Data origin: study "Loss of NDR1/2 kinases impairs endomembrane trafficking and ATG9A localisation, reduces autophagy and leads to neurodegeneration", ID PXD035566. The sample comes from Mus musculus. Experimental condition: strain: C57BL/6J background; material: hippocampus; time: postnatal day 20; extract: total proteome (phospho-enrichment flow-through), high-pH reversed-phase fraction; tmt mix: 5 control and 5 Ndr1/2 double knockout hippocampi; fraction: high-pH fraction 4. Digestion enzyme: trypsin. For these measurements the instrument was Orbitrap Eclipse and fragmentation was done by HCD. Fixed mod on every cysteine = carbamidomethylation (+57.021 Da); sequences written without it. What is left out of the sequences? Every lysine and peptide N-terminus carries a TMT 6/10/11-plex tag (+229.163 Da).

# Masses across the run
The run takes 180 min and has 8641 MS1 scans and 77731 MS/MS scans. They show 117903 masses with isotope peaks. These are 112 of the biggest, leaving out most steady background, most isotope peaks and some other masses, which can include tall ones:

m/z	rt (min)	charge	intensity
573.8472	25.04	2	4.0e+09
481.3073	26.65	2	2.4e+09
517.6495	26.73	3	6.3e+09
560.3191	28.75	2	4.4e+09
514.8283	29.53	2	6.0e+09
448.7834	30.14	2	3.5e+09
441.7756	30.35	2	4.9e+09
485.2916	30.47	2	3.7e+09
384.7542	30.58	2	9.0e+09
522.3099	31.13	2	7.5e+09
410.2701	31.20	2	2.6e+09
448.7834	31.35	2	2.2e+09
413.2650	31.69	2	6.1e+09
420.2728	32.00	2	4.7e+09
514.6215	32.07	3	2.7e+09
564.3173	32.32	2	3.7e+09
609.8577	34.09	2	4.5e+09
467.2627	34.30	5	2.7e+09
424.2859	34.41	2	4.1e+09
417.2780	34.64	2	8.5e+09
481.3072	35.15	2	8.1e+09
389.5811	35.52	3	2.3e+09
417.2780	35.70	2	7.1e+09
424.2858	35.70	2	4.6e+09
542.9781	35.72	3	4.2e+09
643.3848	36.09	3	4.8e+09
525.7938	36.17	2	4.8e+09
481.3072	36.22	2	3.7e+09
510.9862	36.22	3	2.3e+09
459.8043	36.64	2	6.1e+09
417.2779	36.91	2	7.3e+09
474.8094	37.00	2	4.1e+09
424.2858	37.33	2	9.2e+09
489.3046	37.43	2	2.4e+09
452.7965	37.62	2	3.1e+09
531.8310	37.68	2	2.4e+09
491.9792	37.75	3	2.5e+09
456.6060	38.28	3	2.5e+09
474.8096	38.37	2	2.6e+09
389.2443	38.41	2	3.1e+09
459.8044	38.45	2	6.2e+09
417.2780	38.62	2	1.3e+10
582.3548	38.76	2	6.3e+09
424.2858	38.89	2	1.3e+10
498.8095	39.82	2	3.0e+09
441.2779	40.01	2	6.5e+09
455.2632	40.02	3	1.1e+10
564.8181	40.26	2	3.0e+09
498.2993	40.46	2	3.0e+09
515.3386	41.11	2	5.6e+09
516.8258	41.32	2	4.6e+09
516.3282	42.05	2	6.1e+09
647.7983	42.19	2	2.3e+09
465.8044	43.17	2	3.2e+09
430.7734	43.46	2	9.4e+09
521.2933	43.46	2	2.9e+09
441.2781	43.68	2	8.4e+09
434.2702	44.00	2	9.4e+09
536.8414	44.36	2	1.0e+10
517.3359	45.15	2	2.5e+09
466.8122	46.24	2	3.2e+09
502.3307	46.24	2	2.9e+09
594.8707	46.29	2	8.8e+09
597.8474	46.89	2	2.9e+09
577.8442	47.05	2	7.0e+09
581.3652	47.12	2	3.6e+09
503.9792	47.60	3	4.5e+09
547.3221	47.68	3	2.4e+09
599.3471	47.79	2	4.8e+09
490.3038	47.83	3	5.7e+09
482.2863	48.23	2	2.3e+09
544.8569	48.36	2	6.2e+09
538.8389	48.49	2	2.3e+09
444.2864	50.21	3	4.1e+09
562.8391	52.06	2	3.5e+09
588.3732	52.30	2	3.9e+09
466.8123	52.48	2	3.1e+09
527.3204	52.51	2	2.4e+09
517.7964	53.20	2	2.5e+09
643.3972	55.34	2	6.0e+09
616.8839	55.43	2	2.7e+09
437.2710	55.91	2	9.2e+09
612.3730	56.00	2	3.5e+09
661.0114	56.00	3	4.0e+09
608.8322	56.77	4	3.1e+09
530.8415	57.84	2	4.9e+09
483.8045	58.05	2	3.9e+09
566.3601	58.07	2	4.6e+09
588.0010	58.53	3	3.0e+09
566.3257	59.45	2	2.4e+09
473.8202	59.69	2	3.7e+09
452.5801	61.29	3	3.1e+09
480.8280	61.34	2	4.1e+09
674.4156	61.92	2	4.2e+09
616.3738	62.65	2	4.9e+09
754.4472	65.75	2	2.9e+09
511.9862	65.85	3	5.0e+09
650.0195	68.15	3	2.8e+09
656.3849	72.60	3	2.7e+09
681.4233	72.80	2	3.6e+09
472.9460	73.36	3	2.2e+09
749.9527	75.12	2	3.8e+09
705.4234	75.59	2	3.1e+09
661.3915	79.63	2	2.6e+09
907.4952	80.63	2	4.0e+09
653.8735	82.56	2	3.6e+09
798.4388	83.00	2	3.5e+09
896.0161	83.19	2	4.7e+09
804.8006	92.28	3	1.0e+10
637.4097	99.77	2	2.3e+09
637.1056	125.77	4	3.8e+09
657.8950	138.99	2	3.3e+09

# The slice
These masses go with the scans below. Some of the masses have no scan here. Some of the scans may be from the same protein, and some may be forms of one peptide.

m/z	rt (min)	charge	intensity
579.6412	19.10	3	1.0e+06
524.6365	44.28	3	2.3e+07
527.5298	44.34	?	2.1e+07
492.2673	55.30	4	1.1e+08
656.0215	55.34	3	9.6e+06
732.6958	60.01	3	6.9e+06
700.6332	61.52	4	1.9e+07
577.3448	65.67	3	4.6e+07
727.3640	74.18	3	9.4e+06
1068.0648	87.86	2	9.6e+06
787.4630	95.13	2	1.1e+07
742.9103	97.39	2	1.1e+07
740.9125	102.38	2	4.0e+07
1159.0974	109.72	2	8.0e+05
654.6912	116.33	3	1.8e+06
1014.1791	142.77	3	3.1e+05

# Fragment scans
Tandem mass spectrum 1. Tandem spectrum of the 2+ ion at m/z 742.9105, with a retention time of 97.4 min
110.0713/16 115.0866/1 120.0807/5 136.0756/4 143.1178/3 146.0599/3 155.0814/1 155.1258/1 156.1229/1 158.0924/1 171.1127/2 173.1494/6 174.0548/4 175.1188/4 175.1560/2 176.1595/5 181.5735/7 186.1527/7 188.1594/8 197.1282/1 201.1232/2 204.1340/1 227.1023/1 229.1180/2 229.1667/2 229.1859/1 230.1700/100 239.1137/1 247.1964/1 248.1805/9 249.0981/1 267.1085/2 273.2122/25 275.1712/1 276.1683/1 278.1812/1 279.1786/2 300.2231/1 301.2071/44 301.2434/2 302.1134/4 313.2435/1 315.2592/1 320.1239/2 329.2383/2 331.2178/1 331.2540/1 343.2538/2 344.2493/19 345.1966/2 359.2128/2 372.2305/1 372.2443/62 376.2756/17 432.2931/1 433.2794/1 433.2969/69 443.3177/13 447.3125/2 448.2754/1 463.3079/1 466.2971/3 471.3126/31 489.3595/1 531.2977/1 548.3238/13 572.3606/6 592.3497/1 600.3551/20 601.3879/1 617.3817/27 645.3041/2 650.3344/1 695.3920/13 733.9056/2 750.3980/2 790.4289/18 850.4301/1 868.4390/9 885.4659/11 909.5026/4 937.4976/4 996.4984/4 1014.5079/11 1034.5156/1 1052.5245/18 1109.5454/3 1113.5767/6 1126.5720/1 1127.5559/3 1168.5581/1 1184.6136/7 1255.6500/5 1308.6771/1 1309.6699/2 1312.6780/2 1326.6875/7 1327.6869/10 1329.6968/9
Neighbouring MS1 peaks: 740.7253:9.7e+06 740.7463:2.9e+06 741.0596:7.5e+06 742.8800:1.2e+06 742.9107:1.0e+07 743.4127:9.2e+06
Identified fragments: 376.28 -> y1, 433.30 -> y2, 548.32 -> y3, 695.39 -> y4, 885.47 -> y5, 1014.51 -> y6, 1113.58 -> y7, 1184.61 -> y8, 301.21 -> b1, 372.24 -> b2, 471.31 -> b3, 600.36 -> b4, 790.43 -> b5, 937.50 -> b6, 1052.52 -> b7, 1109.55 -> b8, 531.30 -> y3-NH3, 868.44 -> y5-NH3, 996.50 -> y6-H2O, 1034.52 -> b7-H2O, 273.21 -> a1, 344.25 -> a2, 443.32 -> a3, 572.36 -> a4, 909.50 -> a6, 733.91 -> parent-H2O++, 143.12 -> AV-CO internal, 171.11 -> AV internal, 201.12 -> VE-CO internal, 229.12 -> VE internal, 302.11 -> EW(kyn)-H2O internal, 320.12 -> EW(kyn) internal, 120.08 -> imm F, 230.17 -> cleaved tag
What it could be: {"AAVEW(kyn)FDGK": "high"}
Protein: RNA-binding protein EWS (Ewsr1, Q61545)

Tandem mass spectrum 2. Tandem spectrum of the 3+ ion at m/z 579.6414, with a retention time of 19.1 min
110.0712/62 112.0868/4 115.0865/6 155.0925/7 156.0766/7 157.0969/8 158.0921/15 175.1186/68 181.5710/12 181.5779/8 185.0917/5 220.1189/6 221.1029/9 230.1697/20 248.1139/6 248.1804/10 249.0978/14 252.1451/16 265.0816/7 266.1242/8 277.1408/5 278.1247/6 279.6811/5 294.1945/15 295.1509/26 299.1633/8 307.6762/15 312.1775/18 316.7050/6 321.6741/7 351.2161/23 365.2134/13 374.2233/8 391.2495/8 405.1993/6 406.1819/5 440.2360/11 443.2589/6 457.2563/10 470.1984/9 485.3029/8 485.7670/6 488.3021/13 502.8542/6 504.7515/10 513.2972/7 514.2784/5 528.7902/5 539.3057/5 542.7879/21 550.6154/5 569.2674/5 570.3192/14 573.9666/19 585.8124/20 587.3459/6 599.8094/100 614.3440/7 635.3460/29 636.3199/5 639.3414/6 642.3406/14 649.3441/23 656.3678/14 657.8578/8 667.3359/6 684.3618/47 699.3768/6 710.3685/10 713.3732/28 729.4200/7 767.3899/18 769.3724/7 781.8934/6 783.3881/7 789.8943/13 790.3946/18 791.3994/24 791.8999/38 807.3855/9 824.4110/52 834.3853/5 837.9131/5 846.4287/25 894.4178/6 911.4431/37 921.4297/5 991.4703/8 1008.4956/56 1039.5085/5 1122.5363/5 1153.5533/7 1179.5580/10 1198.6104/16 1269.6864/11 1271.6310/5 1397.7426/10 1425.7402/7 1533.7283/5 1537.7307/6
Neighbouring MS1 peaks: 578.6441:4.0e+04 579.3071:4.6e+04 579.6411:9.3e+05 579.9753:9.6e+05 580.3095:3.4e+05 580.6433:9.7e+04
Identified fragments: 175.12 -> y1, 312.18 -> y2, 440.24 -> y3, 539.31 -> y4, 710.37 -> y6, 767.39 -> y7, 824.41 -> y8, 911.44 -> y9, 1008.50 -> y10, 504.75 -> y10++, 1122.54 -> y11, 1179.56 -> y12, 374.22 -> b2, 279.68 -> b3++, 729.42 -> b5, 365.21 -> b5++, 457.26 -> b7++, 485.77 -> b8++, 514.28 -> b9++, 542.79 -> b10++, 1198.61 -> b11, 599.81 -> b11++, 649.34 -> b12++, 1425.74 -> b13, 713.37 -> b13++, 158.09 -> y1-NH3, 295.15 -> y2-NH3, 636.32 -> y5-NH3, 807.39 -> y8-NH3, 894.42 -> y9-NH3, 991.47 -> y10-NH3, 1397.74 -> a13, 573.97 -> parent-NH3+++, 157.10 -> PS-CO internal, 185.09 -> PS internal, 266.12 -> QH internal, 470.20 -> PSGGGN internal, 110.07 -> imm H, 112.09 -> imm R-NH3, 230.17 -> cleaved tag
What it could be: {"GSR(me2)GNPSGGGNVQHR": "moderate"}
Protein: RNA-binding protein EWS (Ewsr1, Q61545), if the peptide is right

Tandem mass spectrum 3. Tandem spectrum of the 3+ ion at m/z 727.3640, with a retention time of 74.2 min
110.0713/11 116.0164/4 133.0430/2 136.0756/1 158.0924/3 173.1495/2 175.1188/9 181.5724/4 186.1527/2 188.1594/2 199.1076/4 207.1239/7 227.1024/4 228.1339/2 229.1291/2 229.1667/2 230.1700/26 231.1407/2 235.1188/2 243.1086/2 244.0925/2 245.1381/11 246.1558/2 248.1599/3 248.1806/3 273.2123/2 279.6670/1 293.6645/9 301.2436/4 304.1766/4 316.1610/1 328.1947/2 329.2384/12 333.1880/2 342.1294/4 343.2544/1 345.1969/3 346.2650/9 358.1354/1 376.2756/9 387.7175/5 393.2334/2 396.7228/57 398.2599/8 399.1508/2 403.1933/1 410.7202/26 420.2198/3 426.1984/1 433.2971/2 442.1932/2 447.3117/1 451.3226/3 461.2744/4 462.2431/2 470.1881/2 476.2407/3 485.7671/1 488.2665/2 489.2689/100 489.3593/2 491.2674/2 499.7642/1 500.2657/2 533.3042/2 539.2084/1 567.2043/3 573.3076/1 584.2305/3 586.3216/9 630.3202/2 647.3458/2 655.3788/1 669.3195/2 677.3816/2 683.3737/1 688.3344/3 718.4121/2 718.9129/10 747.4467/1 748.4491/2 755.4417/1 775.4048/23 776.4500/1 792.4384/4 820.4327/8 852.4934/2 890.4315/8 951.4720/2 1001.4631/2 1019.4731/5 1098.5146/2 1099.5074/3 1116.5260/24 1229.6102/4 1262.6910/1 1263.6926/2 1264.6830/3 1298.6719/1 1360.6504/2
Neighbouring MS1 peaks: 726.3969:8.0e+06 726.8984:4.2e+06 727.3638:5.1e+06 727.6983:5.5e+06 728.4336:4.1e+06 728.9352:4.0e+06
Identified fragments: 175.12 -> y1, 246.16 -> y2, 333.19 -> y3, 420.22 -> y4, 533.30 -> y5, 647.35 -> y6, 775.40 -> y8, 890.43 -> y9, 1019.47 -> y10, 1116.53 -> y11, 1229.61 -> y12, 1360.65 -> y13, 329.24 -> b1, 489.27 -> b2, 586.32 -> b3, 683.37 -> b4, 820.43 -> b5, 410.72 -> b5++, 951.47 -> b6, 476.24 -> b6++, 158.09 -> y1-NH3, 229.13 -> y2-NH3, 316.16 -> y3-NH3, 403.19 -> y4-NH3, 630.32 -> y6-NH3, 1001.46 -> y10-H2O, 1098.51 -> y11-H2O, 1099.51 -> y11-NH3, 301.24 -> a1, 461.27 -> a2, 655.38 -> a4, 792.44 -> a5, 199.11 -> PE-CO internal, 207.12 -> PH-CO internal, 227.10 -> PE internal, 228.13 -> NL internal, 235.12 -> PH internal, 243.11 -> GAN internal, 244.09 -> DGA internal, 342.13 -> PED internal, 358.14 -> DGAN internal, 399.15 -> PEDG internal, 470.19 -> PEDGA internal, 584.23 -> PEDGAN internal, 110.07 -> imm H, 133.04 -> imm C(cam), 230.17 -> cleaved tag
What it could be: {"VCPPHMLPEDGANLSSAR": "very high"}
Protein: Mitochondrial fission factor (Mff, Q6PCP5)

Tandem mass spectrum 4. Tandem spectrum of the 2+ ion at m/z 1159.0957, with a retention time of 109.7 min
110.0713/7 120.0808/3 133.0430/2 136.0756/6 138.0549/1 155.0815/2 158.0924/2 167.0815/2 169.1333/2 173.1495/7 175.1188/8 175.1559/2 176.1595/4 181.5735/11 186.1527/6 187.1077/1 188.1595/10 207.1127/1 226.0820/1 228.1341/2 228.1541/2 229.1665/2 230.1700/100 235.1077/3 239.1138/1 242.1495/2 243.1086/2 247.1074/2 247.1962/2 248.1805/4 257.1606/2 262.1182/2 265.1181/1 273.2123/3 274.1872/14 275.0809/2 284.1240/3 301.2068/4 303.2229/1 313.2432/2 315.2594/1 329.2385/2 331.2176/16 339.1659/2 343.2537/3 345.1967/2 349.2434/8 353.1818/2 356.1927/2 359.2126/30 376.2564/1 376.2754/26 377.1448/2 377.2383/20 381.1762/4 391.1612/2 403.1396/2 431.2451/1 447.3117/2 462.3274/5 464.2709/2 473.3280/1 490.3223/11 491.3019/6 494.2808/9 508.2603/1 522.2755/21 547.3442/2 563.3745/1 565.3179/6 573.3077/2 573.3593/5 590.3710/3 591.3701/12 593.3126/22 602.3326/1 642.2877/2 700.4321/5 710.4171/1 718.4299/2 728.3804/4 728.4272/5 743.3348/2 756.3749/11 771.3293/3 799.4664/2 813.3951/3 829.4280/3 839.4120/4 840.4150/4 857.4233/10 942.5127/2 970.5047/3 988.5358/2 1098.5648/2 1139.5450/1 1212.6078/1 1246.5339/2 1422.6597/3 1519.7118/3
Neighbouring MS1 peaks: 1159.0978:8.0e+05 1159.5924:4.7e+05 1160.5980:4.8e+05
Identified fragments: 376.28 -> y1, 491.30 -> y2, 590.37 -> y3, 718.43 -> y4, 359.21 -> b1, 522.28 -> b2, 593.31 -> b3, 756.37 -> b4, 857.42 -> b5, 970.50 -> b6, 1098.56 -> b7, 1212.61 -> b8, 839.41 -> b5-H2O, 331.22 -> a1, 494.28 -> a2, 565.32 -> a3, 728.38 -> a4, 829.43 -> a5, 942.51 -> a6, 356.19 -> LQN internal, 403.14 -> CNQ internal, 133.04 -> imm C(cam), 136.08 -> imm Y, 230.17 -> cleaved tag, 840.42 -> b5-H2O isotope
What it could be: {"EYAYTLQNLCNQVDK": "very high"}
Protein: Tyrosine-protein kinase Fer (Fer, P70451)

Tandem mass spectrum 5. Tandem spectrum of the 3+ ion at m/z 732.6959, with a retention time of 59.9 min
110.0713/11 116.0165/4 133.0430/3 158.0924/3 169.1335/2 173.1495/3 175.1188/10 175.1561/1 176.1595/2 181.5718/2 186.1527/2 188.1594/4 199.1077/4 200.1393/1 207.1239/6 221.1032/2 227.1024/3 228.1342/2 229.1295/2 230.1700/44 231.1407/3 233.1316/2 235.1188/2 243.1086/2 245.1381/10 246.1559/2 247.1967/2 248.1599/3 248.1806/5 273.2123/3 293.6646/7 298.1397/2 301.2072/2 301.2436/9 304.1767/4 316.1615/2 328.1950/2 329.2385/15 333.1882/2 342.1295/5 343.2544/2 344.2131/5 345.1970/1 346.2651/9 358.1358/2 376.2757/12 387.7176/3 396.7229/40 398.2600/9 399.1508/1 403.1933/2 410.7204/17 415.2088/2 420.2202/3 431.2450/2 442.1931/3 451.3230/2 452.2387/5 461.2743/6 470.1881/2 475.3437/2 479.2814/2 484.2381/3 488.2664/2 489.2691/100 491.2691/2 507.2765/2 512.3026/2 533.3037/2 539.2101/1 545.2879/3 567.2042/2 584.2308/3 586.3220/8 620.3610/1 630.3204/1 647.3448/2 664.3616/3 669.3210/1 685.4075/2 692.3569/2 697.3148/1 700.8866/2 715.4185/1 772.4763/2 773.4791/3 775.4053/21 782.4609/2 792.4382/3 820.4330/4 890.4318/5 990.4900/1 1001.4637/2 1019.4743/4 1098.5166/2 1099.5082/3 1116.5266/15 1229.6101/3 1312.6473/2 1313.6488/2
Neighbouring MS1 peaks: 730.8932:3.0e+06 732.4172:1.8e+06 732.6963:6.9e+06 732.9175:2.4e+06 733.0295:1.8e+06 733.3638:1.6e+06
Compared with scan 3, the neutral mass is about 16.00 Da heavier. Shared peaks include that scan's y4, y5, y6, y8, y9, y10, y11 and y12. Moved by the same mass, divided by the ion's charge: that scan's b6++ to 484.24.
Identified fragments: 175.12 -> y1, 246.16 -> y2, 333.19 -> y3, 420.22 -> y4, 533.30 -> y5, 647.34 -> y6, 775.41 -> y8, 890.43 -> y9, 1019.47 -> y10, 1116.53 -> y11, 1229.61 -> y12, 329.24 -> b1, 489.27 -> b2, 586.32 -> b3, 820.43 -> b5, 410.72 -> b5++, 484.24 -> b6++, 158.09 -> y1-NH3, 229.13 -> y2-NH3, 316.16 -> y3-NH3, 403.19 -> y4-NH3, 630.32 -> y6-NH3, 1001.46 -> y10-H2O, 1098.52 -> y11-H2O, 1099.51 -> y11-NH3, 1312.65 -> y13-CH4SO, 301.24 -> a1, 461.27 -> a2, 792.44 -> a5, 199.11 -> PE-CO internal, 200.14 -> NL-CO internal, 207.12 -> PH-CO internal, 227.10 -> PE internal, 228.13 -> NL internal, 235.12 -> PH internal, 243.11 -> GAN internal, 342.13 -> PED internal, 358.14 -> DGAN internal, 399.15 -> PEDG internal, 470.19 -> PEDGA internal, 584.23 -> PEDGAN internal, 110.07 -> imm H, 133.04 -> imm C(cam), 230.17 -> cleaved tag, 1313.65 -> y13-CH4SO isotope
What it could be: {"VCPPHM(ox)LPEDGANLSSAR": "very high"}
Protein: Mitochondrial fission factor (Mff, Q6PCP5)

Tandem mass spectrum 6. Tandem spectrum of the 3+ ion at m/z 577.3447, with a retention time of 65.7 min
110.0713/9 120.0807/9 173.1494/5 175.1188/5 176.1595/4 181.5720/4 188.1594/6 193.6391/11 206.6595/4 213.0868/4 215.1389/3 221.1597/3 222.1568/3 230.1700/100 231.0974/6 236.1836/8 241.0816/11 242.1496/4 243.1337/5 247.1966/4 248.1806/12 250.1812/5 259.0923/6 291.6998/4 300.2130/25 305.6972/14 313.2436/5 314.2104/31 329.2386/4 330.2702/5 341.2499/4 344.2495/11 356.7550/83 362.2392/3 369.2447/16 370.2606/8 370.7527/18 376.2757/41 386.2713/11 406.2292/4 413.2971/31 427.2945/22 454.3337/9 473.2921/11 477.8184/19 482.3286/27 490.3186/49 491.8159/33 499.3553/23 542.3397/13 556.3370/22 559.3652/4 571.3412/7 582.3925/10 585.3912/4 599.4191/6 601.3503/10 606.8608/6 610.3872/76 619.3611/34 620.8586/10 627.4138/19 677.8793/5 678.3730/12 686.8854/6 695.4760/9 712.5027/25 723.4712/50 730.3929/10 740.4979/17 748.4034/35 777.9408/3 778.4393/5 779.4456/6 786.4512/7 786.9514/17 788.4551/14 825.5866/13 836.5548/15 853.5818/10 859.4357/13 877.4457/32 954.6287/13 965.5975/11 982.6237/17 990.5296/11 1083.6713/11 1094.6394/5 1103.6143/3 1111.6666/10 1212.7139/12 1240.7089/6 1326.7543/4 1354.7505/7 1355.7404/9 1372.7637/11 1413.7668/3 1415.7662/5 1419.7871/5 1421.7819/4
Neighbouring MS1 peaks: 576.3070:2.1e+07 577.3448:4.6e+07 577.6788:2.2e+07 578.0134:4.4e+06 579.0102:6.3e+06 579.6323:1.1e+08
Identified fragments: 376.28 -> y1, 490.32 -> y2, 619.36 -> y3, 748.40 -> y4, 877.45 -> y5, 990.53 -> y6, 1103.61 -> y7, 386.27 -> b1, 193.64 -> b1++, 499.36 -> b2, 250.18 -> b2++, 627.41 -> b3, 314.21 -> b3++, 740.50 -> b4, 370.75 -> b4++, 853.58 -> b5, 427.29 -> b5++, 982.62 -> b6, 491.82 -> b6++, 1111.67 -> b7, 556.34 -> b7++, 1240.71 -> b8, 620.86 -> b8++, 1354.75 -> b9, 677.88 -> b9++, 473.29 -> y2-NH3, 601.35 -> y3-H2O, 730.39 -> y4-H2O, 859.44 -> y5-H2O, 1326.75 -> y9-H2O, 482.33 -> b2-NH3, 610.39 -> b3-NH3, 305.70 -> b3-NH3++, 723.47 -> b4-NH3, 362.24 -> b4-NH3++, 836.55 -> b5-NH3, 965.60 -> b6-NH3, 1094.64 -> b7-NH3, 599.42 -> a3, 712.50 -> a4, 825.59 -> a5, 954.63 -> a6, 1083.67 -> a7, 1212.71 -> a8, 571.34 -> parent-H2O+++, 215.14 -> LE-CO internal, 231.10 -> EE-CO internal, 241.08 -> EE-H2O internal, 242.15 -> LQ internal, 243.13 -> LE internal, 259.09 -> EE internal, 230.17 -> cleaved tag
What it could be: {"RLQLLEEENK": "very high"}
Protein: Mitochondrial fission factor (Mff, Q6PCP5)

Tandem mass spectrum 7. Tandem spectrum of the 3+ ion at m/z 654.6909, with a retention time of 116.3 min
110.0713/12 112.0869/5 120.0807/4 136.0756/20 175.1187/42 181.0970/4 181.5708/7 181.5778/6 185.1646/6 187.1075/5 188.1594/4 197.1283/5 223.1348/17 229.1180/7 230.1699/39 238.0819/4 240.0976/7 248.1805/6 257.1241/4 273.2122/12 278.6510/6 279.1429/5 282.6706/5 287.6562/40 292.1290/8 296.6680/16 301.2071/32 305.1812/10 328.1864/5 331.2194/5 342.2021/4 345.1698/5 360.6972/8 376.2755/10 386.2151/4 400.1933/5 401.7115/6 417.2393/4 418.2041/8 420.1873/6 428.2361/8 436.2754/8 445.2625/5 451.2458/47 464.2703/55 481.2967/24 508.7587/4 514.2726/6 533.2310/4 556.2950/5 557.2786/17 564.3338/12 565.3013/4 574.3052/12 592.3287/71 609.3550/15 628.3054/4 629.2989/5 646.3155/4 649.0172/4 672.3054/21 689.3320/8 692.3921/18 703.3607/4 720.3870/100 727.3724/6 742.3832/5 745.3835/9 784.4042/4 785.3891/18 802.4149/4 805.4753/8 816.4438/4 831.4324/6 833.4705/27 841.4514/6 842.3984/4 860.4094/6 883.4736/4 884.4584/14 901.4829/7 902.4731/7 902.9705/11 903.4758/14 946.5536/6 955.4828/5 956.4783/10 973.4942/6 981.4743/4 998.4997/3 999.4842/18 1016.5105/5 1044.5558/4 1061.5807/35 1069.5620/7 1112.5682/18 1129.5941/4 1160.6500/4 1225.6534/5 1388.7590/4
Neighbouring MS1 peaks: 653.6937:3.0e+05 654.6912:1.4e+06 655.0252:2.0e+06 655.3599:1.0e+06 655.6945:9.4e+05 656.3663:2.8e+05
Identified fragments: 175.12 -> y1, 331.22 -> y2, 445.26 -> y3, 223.13 -> y3++, 574.31 -> y4, 287.66 -> y4++, 689.33 -> y5, 345.17 -> y5++, 802.41 -> y6, 401.71 -> y6++, 901.48 -> y7, 451.25 -> y7++, 1016.51 -> y8, 508.76 -> y8++, 1129.59 -> y9, 565.30 -> y9++, 831.43 -> y13++, 301.21 -> b1, 464.27 -> b2, 592.33 -> b3, 720.39 -> b4, 833.47 -> b5, 946.55 -> b6, 1061.58 -> b7, 1160.65 -> b8, 1388.76 -> b10, 428.24 -> y3-NH3, 556.30 -> y4-H2O, 557.28 -> y4-NH3, 278.65 -> y4-H2O++, 279.14 -> y4-NH3++, 672.31 -> y5-NH3, 784.40 -> y6-H2O, 785.39 -> y6-NH3, 883.47 -> y7-H2O, 884.46 -> y7-NH3, 998.50 -> y8-H2O, 999.48 -> y8-NH3, 1112.57 -> y9-NH3, 1225.65 -> y10-NH3, 703.36 -> b4-NH3, 816.44 -> b5-NH3, 1044.56 -> b7-NH3, 273.21 -> a1, 436.28 -> a2, 564.33 -> a3, 692.39 -> a4, 805.48 -> a5, 649.02 -> parent-NH3+++, 229.12 -> LD internal, 257.12 -> QQ internal, 292.13 -> YQ internal, 328.19 -> LDV internal, 342.20 -> ILD internal, 400.19 -> ENR internal, 420.19 -> YQQ internal, 112.09 -> imm R-NH3, 136.08 -> imm Y, 230.17 -> cleaved tag
What it could be: {"AYQQILDVLDENRR": "very high"}
Protein: Mitochondrial fission factor (Mff, Q6PCP5)

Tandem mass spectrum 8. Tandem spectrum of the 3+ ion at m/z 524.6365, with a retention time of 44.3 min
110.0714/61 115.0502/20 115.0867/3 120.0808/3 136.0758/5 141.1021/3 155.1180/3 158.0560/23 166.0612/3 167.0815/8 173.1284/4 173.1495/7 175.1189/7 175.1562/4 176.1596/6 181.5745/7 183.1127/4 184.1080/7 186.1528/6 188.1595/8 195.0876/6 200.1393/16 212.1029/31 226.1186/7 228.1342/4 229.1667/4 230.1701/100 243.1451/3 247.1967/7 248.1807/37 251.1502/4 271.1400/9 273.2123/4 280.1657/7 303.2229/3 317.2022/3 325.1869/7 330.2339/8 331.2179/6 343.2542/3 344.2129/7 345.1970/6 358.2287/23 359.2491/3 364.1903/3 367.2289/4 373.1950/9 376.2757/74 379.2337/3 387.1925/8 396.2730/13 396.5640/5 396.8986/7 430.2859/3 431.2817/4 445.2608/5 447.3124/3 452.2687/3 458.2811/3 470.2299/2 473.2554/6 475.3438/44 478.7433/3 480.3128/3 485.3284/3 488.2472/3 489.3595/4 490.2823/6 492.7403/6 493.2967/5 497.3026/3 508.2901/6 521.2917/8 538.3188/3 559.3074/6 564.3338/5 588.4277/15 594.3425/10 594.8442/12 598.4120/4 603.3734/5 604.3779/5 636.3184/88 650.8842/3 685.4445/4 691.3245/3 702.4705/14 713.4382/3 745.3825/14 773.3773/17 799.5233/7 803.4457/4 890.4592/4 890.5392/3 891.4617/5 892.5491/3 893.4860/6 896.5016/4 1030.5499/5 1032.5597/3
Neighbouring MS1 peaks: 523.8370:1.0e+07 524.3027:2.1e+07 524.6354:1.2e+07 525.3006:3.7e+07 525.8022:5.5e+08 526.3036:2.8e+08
Identified fragments: 376.28 -> y1, 475.34 -> y2, 588.43 -> y3, 702.47 -> y4, 799.52 -> y5, 358.23 -> b1, 521.29 -> b2, 636.32 -> b3, 773.38 -> b4, 387.19 -> b4++, 492.74 -> b6++, 359.25 -> y1-NH3, 685.44 -> y4-NH3, 330.23 -> a1, 493.30 -> a2, 745.38 -> a4, 325.19 -> PNI internal, 110.07 -> imm H, 136.08 -> imm Y, 230.17 -> cleaved tag
What it could be: {"QYDHPNIVK": "very high"}
Protein: Tyrosine-protein kinase Fer (Fer, P70451)

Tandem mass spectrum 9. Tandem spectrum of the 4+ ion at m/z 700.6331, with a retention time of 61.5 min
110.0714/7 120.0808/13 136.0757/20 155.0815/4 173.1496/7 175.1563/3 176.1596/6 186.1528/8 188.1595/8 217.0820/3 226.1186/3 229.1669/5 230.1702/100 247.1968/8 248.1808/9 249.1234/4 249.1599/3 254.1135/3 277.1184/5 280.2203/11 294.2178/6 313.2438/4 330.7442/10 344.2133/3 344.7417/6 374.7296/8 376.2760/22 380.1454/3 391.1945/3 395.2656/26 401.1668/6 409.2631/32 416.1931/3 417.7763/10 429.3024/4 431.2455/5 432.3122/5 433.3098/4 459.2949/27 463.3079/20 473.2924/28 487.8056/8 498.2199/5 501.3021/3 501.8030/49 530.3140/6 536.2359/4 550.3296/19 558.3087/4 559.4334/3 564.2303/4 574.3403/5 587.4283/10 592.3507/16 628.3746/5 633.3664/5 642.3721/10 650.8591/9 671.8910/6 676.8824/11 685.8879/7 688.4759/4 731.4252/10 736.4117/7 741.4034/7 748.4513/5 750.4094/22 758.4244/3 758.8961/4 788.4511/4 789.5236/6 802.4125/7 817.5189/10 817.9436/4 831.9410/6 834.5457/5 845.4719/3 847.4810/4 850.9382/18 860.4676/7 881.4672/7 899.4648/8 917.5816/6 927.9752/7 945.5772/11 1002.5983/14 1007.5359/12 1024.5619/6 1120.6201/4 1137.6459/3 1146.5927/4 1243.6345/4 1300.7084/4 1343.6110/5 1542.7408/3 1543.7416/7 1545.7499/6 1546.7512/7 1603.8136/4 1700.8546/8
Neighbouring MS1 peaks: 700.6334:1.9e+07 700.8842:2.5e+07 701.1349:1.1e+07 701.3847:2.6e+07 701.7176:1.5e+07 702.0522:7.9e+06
Identified fragments: 376.28 -> y1, 463.31 -> y2, 592.35 -> y3, 748.45 -> y4, 374.73 -> y4++, 1024.56 -> y6, 1137.65 -> y7, 1300.71 -> y8, 650.86 -> y8++, 758.90 -> y10++, 1603.81 -> y11, 802.41 -> y11++, 850.94 -> y12++, 899.46 -> y13++, 927.98 -> y14++, 587.43 -> b1, 294.22 -> b1++, 688.48 -> b2, 344.74 -> b2++, 817.52 -> b3, 409.26 -> b3++, 945.58 -> b4, 473.29 -> b4++, 1002.60 -> b5, 501.80 -> b5++, 550.33 -> b6++, 642.37 -> b8++, 685.89 -> b9++, 750.41 -> b10++, 831.94 -> b11++, 574.34 -> y3-H2O, 731.43 -> y4-NH3, 860.47 -> y5-NH3, 1007.54 -> y6-NH3, 1120.62 -> y7-NH3, 633.37 -> b8-H2O++, 676.88 -> b9-H2O++, 741.40 -> b10-H2O++, 559.43 -> a1, 789.52 -> a3, 917.58 -> a4, 155.08 -> GP internal, 217.08 -> SE internal, 249.12 -> FE-CO internal, 277.12 -> FE internal, 380.15 -> SEY internal, 401.17 -> PSSE internal, 498.22 -> PPSSE internal, 564.23 -> PSSEY internal, 120.08 -> imm F, 136.08 -> imm Y, 230.17 -> cleaved tag
What it could be: {"KTEQGPPSSEYIFERESK": "very high"}
Protein: Ornithine aminotransferase, mitochondrial (Oat, P29758)

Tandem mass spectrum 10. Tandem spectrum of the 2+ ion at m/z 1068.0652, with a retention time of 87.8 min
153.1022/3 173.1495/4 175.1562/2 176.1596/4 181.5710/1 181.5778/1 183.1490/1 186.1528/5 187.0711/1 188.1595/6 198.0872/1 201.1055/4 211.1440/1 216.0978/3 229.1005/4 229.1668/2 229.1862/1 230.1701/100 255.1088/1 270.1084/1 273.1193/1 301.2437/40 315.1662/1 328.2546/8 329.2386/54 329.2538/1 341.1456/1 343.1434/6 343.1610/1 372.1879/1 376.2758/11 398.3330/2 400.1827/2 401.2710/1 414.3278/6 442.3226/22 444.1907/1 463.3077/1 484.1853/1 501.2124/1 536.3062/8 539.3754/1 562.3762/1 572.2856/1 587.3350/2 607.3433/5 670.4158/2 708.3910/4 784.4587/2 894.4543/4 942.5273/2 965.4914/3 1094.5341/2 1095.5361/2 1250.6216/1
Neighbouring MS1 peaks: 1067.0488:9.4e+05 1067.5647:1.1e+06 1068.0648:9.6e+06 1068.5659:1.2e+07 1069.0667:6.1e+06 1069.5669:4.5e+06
Identified fragments: 376.28 -> y1, 536.31 -> y2, 607.34 -> y3, 708.39 -> y4, 894.45 -> y6, 965.49 -> y7, 1094.53 -> y8, 1250.62 -> y10, 329.24 -> b1, 442.32 -> b2, 539.38 -> b3, 670.42 -> b4, 784.46 -> b5, 942.53 -> b7, 301.24 -> a1, 414.33 -> a2, 183.15 -> LP-CO internal, 187.07 -> GE internal, 198.09 -> NT-H2O internal, 201.11 -> PM-CO internal, 211.14 -> LP internal, 216.10 -> NT internal, 229.10 -> PM internal, 255.11 -> NTG-H2O internal, 273.12 -> NTG internal, 343.14 -> PMN internal, 372.19 -> NTGV internal, 444.19 -> PMNT internal, 501.21 -> PMNTG internal, 230.17 -> cleaved tag, 1095.54 -> y8 isotope
What it could be: {"VLPMNTGVEAGETACK": "very high"}
Protein: Ornithine aminotransferase, mitochondrial (Oat, P29758)

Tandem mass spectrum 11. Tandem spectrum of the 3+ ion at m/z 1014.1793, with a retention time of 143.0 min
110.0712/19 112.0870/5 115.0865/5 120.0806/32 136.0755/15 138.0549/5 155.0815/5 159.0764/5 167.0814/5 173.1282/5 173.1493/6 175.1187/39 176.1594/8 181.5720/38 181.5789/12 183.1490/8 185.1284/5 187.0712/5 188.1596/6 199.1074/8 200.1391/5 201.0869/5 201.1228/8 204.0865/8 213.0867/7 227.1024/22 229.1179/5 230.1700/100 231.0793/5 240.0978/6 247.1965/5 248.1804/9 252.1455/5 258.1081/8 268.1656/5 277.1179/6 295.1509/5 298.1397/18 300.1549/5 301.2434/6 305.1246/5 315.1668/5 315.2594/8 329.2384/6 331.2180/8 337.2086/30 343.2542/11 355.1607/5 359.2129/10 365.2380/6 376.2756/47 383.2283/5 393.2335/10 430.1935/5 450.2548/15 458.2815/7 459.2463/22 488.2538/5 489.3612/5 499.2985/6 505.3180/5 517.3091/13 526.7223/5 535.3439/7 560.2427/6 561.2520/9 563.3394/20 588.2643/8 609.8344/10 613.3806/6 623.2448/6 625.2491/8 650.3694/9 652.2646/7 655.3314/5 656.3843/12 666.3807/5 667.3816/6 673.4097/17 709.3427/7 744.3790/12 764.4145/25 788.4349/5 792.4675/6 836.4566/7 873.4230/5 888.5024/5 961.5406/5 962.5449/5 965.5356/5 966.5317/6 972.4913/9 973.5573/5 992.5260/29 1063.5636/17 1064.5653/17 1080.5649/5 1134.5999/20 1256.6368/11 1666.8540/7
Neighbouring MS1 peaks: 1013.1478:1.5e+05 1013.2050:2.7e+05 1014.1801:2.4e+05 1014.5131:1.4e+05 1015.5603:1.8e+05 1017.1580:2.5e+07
Identified fragments: 175.12 -> y1, 331.22 -> y2, 673.41 -> y6, 337.21 -> y6++, 788.43 -> y7, 609.83 -> y11++, 393.23 -> b1, 450.25 -> b2, 563.34 -> b3, 650.37 -> b4, 764.41 -> b5, 992.53 -> b7, 1063.56 -> b8, 1134.60 -> b9, 656.38 -> y6-NH3, 365.24 -> a1, 535.34 -> a3, 258.11 -> DAA internal, 300.15 -> LDA internal, 315.17 -> ISN internal, 430.19 -> SNLD internal, 112.09 -> imm R-NH3, 136.08 -> imm Y, 230.17 -> cleaved tag, 1064.57 -> b8 isotope
What it could be: {"YGISNLDAAIEGASDDMTVVDAASLRR selected as M+1": "very high"}
Protein: Mitochondrial fission factor (Mff, Q6PCP5)

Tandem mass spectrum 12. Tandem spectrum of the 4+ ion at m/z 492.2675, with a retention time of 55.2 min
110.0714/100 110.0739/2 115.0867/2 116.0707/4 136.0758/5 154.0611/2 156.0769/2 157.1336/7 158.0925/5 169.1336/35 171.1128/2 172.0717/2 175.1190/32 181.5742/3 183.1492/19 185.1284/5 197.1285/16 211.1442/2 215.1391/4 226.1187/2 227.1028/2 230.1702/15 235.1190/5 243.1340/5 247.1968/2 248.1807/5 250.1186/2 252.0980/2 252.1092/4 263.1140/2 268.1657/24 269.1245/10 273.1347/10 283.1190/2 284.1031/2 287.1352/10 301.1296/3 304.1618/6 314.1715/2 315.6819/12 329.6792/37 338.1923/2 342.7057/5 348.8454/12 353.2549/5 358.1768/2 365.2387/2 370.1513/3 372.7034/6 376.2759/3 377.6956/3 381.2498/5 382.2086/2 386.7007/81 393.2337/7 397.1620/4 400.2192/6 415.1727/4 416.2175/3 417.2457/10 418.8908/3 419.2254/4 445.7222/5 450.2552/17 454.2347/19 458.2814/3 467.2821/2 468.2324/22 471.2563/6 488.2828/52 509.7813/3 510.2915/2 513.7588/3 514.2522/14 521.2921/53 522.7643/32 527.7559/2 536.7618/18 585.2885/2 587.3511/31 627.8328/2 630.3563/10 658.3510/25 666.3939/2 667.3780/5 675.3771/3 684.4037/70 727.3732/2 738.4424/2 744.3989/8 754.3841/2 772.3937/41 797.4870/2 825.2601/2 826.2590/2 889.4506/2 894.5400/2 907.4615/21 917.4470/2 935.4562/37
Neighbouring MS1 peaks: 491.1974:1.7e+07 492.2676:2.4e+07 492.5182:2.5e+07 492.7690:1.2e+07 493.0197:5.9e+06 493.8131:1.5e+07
Identified fragments: 175.12 -> y1, 304.16 -> y2, 417.25 -> y3, 488.28 -> y4, 587.35 -> y5, 684.40 -> y6, 342.71 -> y6++, 797.49 -> y7, 894.54 -> y8, 393.23 -> b1, 450.26 -> b2, 521.29 -> b3, 658.35 -> b4, 329.68 -> b4++, 772.39 -> b5, 386.70 -> b5++, 935.46 -> b6, 468.23 -> b6++, 536.76 -> b7++, 358.18 -> b7+++, 585.29 -> b8++, 158.09 -> y1-NH3, 287.14 -> y2-NH3, 400.22 -> y3-NH3, 471.26 -> y4-NH3, 666.39 -> y6-H2O, 667.38 -> y6-NH3, 754.38 -> b5-H2O, 377.70 -> b5-H2O++, 917.45 -> b6-H2O, 527.76 -> b7-H2O++, 365.24 -> a1, 630.36 -> a4, 744.40 -> a5, 907.46 -> a6, 157.13 -> AL-CO internal, 169.13 -> PV-CO internal, 171.11 -> VA internal, 183.15 -> PL-CO internal, 185.13 -> AL internal, 197.13 -> PV internal, 211.14 -> PL internal, 215.14 -> LE-CO internal, 235.12 -> HP internal, 243.13 -> LE internal, 252.11 -> HN internal, 268.17 -> PVA internal, 273.13 -> YH-CO internal, 301.13 -> YH internal, 314.17 -> ALE internal, 381.25 -> LPVA internal, 415.17 -> HNY internal, 510.29 -> PVALE internal, 110.07 -> imm H, 136.08 -> imm Y, 230.17 -> cleaved tag
What it could be: {"YGAHNYHPLPVALER": "very high"}
Protein: Ornithine aminotransferase, mitochondrial (Oat, P29758)

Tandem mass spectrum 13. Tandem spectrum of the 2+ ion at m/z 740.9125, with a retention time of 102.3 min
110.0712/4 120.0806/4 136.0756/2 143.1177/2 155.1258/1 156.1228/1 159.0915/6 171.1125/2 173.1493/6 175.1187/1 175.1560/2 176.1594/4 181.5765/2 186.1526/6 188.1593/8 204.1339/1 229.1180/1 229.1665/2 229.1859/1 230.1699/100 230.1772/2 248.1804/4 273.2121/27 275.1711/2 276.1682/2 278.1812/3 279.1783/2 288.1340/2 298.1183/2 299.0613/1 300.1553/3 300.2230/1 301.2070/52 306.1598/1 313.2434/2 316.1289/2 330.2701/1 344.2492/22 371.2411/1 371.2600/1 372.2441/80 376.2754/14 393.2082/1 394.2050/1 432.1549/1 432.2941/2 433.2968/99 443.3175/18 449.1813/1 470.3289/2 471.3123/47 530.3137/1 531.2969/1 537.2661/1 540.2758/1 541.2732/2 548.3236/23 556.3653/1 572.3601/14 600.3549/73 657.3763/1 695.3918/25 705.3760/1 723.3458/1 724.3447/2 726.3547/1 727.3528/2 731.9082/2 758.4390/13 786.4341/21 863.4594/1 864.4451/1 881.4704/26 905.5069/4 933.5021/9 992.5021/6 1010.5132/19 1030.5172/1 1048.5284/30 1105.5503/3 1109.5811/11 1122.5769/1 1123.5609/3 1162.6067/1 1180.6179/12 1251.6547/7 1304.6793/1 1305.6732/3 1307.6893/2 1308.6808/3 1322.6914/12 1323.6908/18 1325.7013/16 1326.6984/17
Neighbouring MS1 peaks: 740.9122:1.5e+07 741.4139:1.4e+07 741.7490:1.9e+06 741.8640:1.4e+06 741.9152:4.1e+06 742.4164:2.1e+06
Against scan 1, this peptide measures about 4.00 Da lighter. Shared peaks include that scan's b1, b2, b3, b4, y1, y2, y3 and y4. Moved by the same mass: scan 1's b5 to 786.43, b6 to 933.50, b7 to 1048.53, b8 to 1105.55, y5 to 881.47.
Identified fragments: 376.28 -> y1, 433.30 -> y2, 548.32 -> y3, 695.39 -> y4, 881.47 -> y5, 1010.51 -> y6, 1109.58 -> y7, 1180.62 -> y8, 301.21 -> b1, 372.24 -> b2, 471.31 -> b3, 600.35 -> b4, 786.43 -> b5, 933.50 -> b6, 1048.53 -> b7, 1105.55 -> b8, 530.31 -> y3-H2O, 531.30 -> y3-NH3, 863.46 -> y5-H2O, 864.45 -> y5-NH3, 992.50 -> y6-H2O, 1162.61 -> y8-H2O, 1030.52 -> b7-H2O, 273.21 -> a1, 344.25 -> a2, 443.32 -> a3, 572.36 -> a4, 758.44 -> a5, 905.51 -> a6, 731.91 -> parent-H2O++, 143.12 -> AV-CO internal, 171.11 -> AV internal, 229.12 -> VE internal, 288.13 -> EW-CO internal, 298.12 -> EW-H2O internal, 300.16 -> AVE internal, 316.13 -> EW internal, 449.18 -> WFD internal, 120.08 -> imm F, 159.09 -> imm W, 230.17 -> cleaved tag
What it could be: {"AAVEWFDGK": "very high"}
Protein: RNA-binding protein EWS (Ewsr1, Q61545)

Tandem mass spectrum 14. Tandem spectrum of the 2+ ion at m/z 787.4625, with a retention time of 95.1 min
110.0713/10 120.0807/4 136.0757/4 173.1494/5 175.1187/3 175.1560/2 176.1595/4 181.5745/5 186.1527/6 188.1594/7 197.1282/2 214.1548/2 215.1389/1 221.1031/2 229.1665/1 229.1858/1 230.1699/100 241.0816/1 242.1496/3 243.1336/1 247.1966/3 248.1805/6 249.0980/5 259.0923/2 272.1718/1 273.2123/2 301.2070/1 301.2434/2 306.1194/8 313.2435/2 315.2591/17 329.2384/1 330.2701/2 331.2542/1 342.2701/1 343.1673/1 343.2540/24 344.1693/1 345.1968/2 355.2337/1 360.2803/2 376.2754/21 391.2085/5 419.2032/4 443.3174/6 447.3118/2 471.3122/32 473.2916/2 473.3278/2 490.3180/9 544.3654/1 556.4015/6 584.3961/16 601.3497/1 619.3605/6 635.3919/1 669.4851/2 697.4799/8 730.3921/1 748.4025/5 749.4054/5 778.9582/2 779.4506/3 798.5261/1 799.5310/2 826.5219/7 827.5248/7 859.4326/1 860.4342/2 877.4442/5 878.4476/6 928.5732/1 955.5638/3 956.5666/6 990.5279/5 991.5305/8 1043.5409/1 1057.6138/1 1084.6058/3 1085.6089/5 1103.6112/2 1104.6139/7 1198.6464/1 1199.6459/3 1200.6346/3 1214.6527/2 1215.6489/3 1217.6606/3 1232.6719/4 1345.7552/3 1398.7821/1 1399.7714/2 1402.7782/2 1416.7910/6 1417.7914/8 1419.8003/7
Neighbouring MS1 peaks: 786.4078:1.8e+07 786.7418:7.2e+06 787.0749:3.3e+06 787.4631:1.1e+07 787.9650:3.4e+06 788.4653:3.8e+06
Compared with scan 6, this peptide measures about 156.10 Da lighter. The peaks in common include that scan's y1, y2, y3, y4, y5, y6 and y7. Moved by the same mass: scan 6's b2 to 343.25 (b1 here), b3 to 471.31 (b2 here), b4 to 584.40 (b3 here), b5 to 697.48 (b4 here), b6 to 826.52 (b5 here).
Identified fragments: 376.28 -> y1, 490.32 -> y2, 619.36 -> y3, 748.40 -> y4, 877.44 -> y5, 990.53 -> y6, 1103.61 -> y7, 343.25 -> b1, 471.31 -> b2, 584.40 -> b3, 697.48 -> b4, 826.52 -> b5, 955.56 -> b6, 1084.61 -> b7, 1198.65 -> b8, 473.29 -> y2-NH3, 601.35 -> y3-H2O, 730.39 -> y4-H2O, 859.43 -> y5-H2O, 1085.61 -> y7-H2O, 1214.65 -> y8-NH3, 315.26 -> a1, 443.32 -> a2, 556.40 -> a3, 669.49 -> a4, 798.53 -> a5, 355.23 -> QLL internal, 230.17 -> cleaved tag, 827.52 -> b5 isotope, 878.45 -> y5 isotope, 1215.65 -> y8-NH3 isotope
What it could be: {"LQLLEEENK": "very high"}
Protein: Mitochondrial fission factor (Mff, Q6PCP5)

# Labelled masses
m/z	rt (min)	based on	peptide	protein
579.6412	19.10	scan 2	GSR(me2)GNPSGGGNVQHR (uncertain)	Ewsr1, if the peptide is right
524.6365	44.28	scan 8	QYDHPNIVK	Fer
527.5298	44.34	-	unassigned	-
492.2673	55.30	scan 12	YGAHNYHPLPVALER	Oat
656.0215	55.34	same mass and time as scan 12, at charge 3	YGAHNYHPLPVALER	Oat
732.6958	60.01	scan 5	VCPPHM(ox)LPEDGANLSSAR	Mff
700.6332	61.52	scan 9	KTEQGPPSSEYIFERESK	Oat
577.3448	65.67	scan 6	RLQLLEEENK	Mff
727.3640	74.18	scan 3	VCPPHMLPEDGANLSSAR	Mff
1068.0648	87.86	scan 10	VLPMNTGVEAGETACK	Oat
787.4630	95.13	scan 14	LQLLEEENK	Mff
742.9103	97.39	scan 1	AAVEW(kyn)FDGK	Ewsr1
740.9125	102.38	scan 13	AAVEWFDGK	Ewsr1
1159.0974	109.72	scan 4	EYAYTLQNLCNQVDK	Fer
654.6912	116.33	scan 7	AYQQILDVLDENRR	Mff
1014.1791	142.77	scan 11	YGISNLDAAIEGASDDMTVVDAASLRR selected as M+1	Mff

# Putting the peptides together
- Scans 3, 5, 6, 7, 11 and 14: 5 peptides of Mitochondrial fission factor (Mff, Q6PCP5). These scans cover residues 157-174, 187-200, 221-247 and 255-264 of its 291 residues.
- Scans 4 and 8: 2 peptides of Tyrosine-protein kinase Fer (Fer, P70451). These scans cover residues 41-55 and 615-623 of its 823 residues.
- Scans 9, 10 and 12: 3 peptides of Ornithine aminotransferase, mitochondrial (Oat, P29758). These scans cover residues 32-64 and 136-151 of its 439 residues.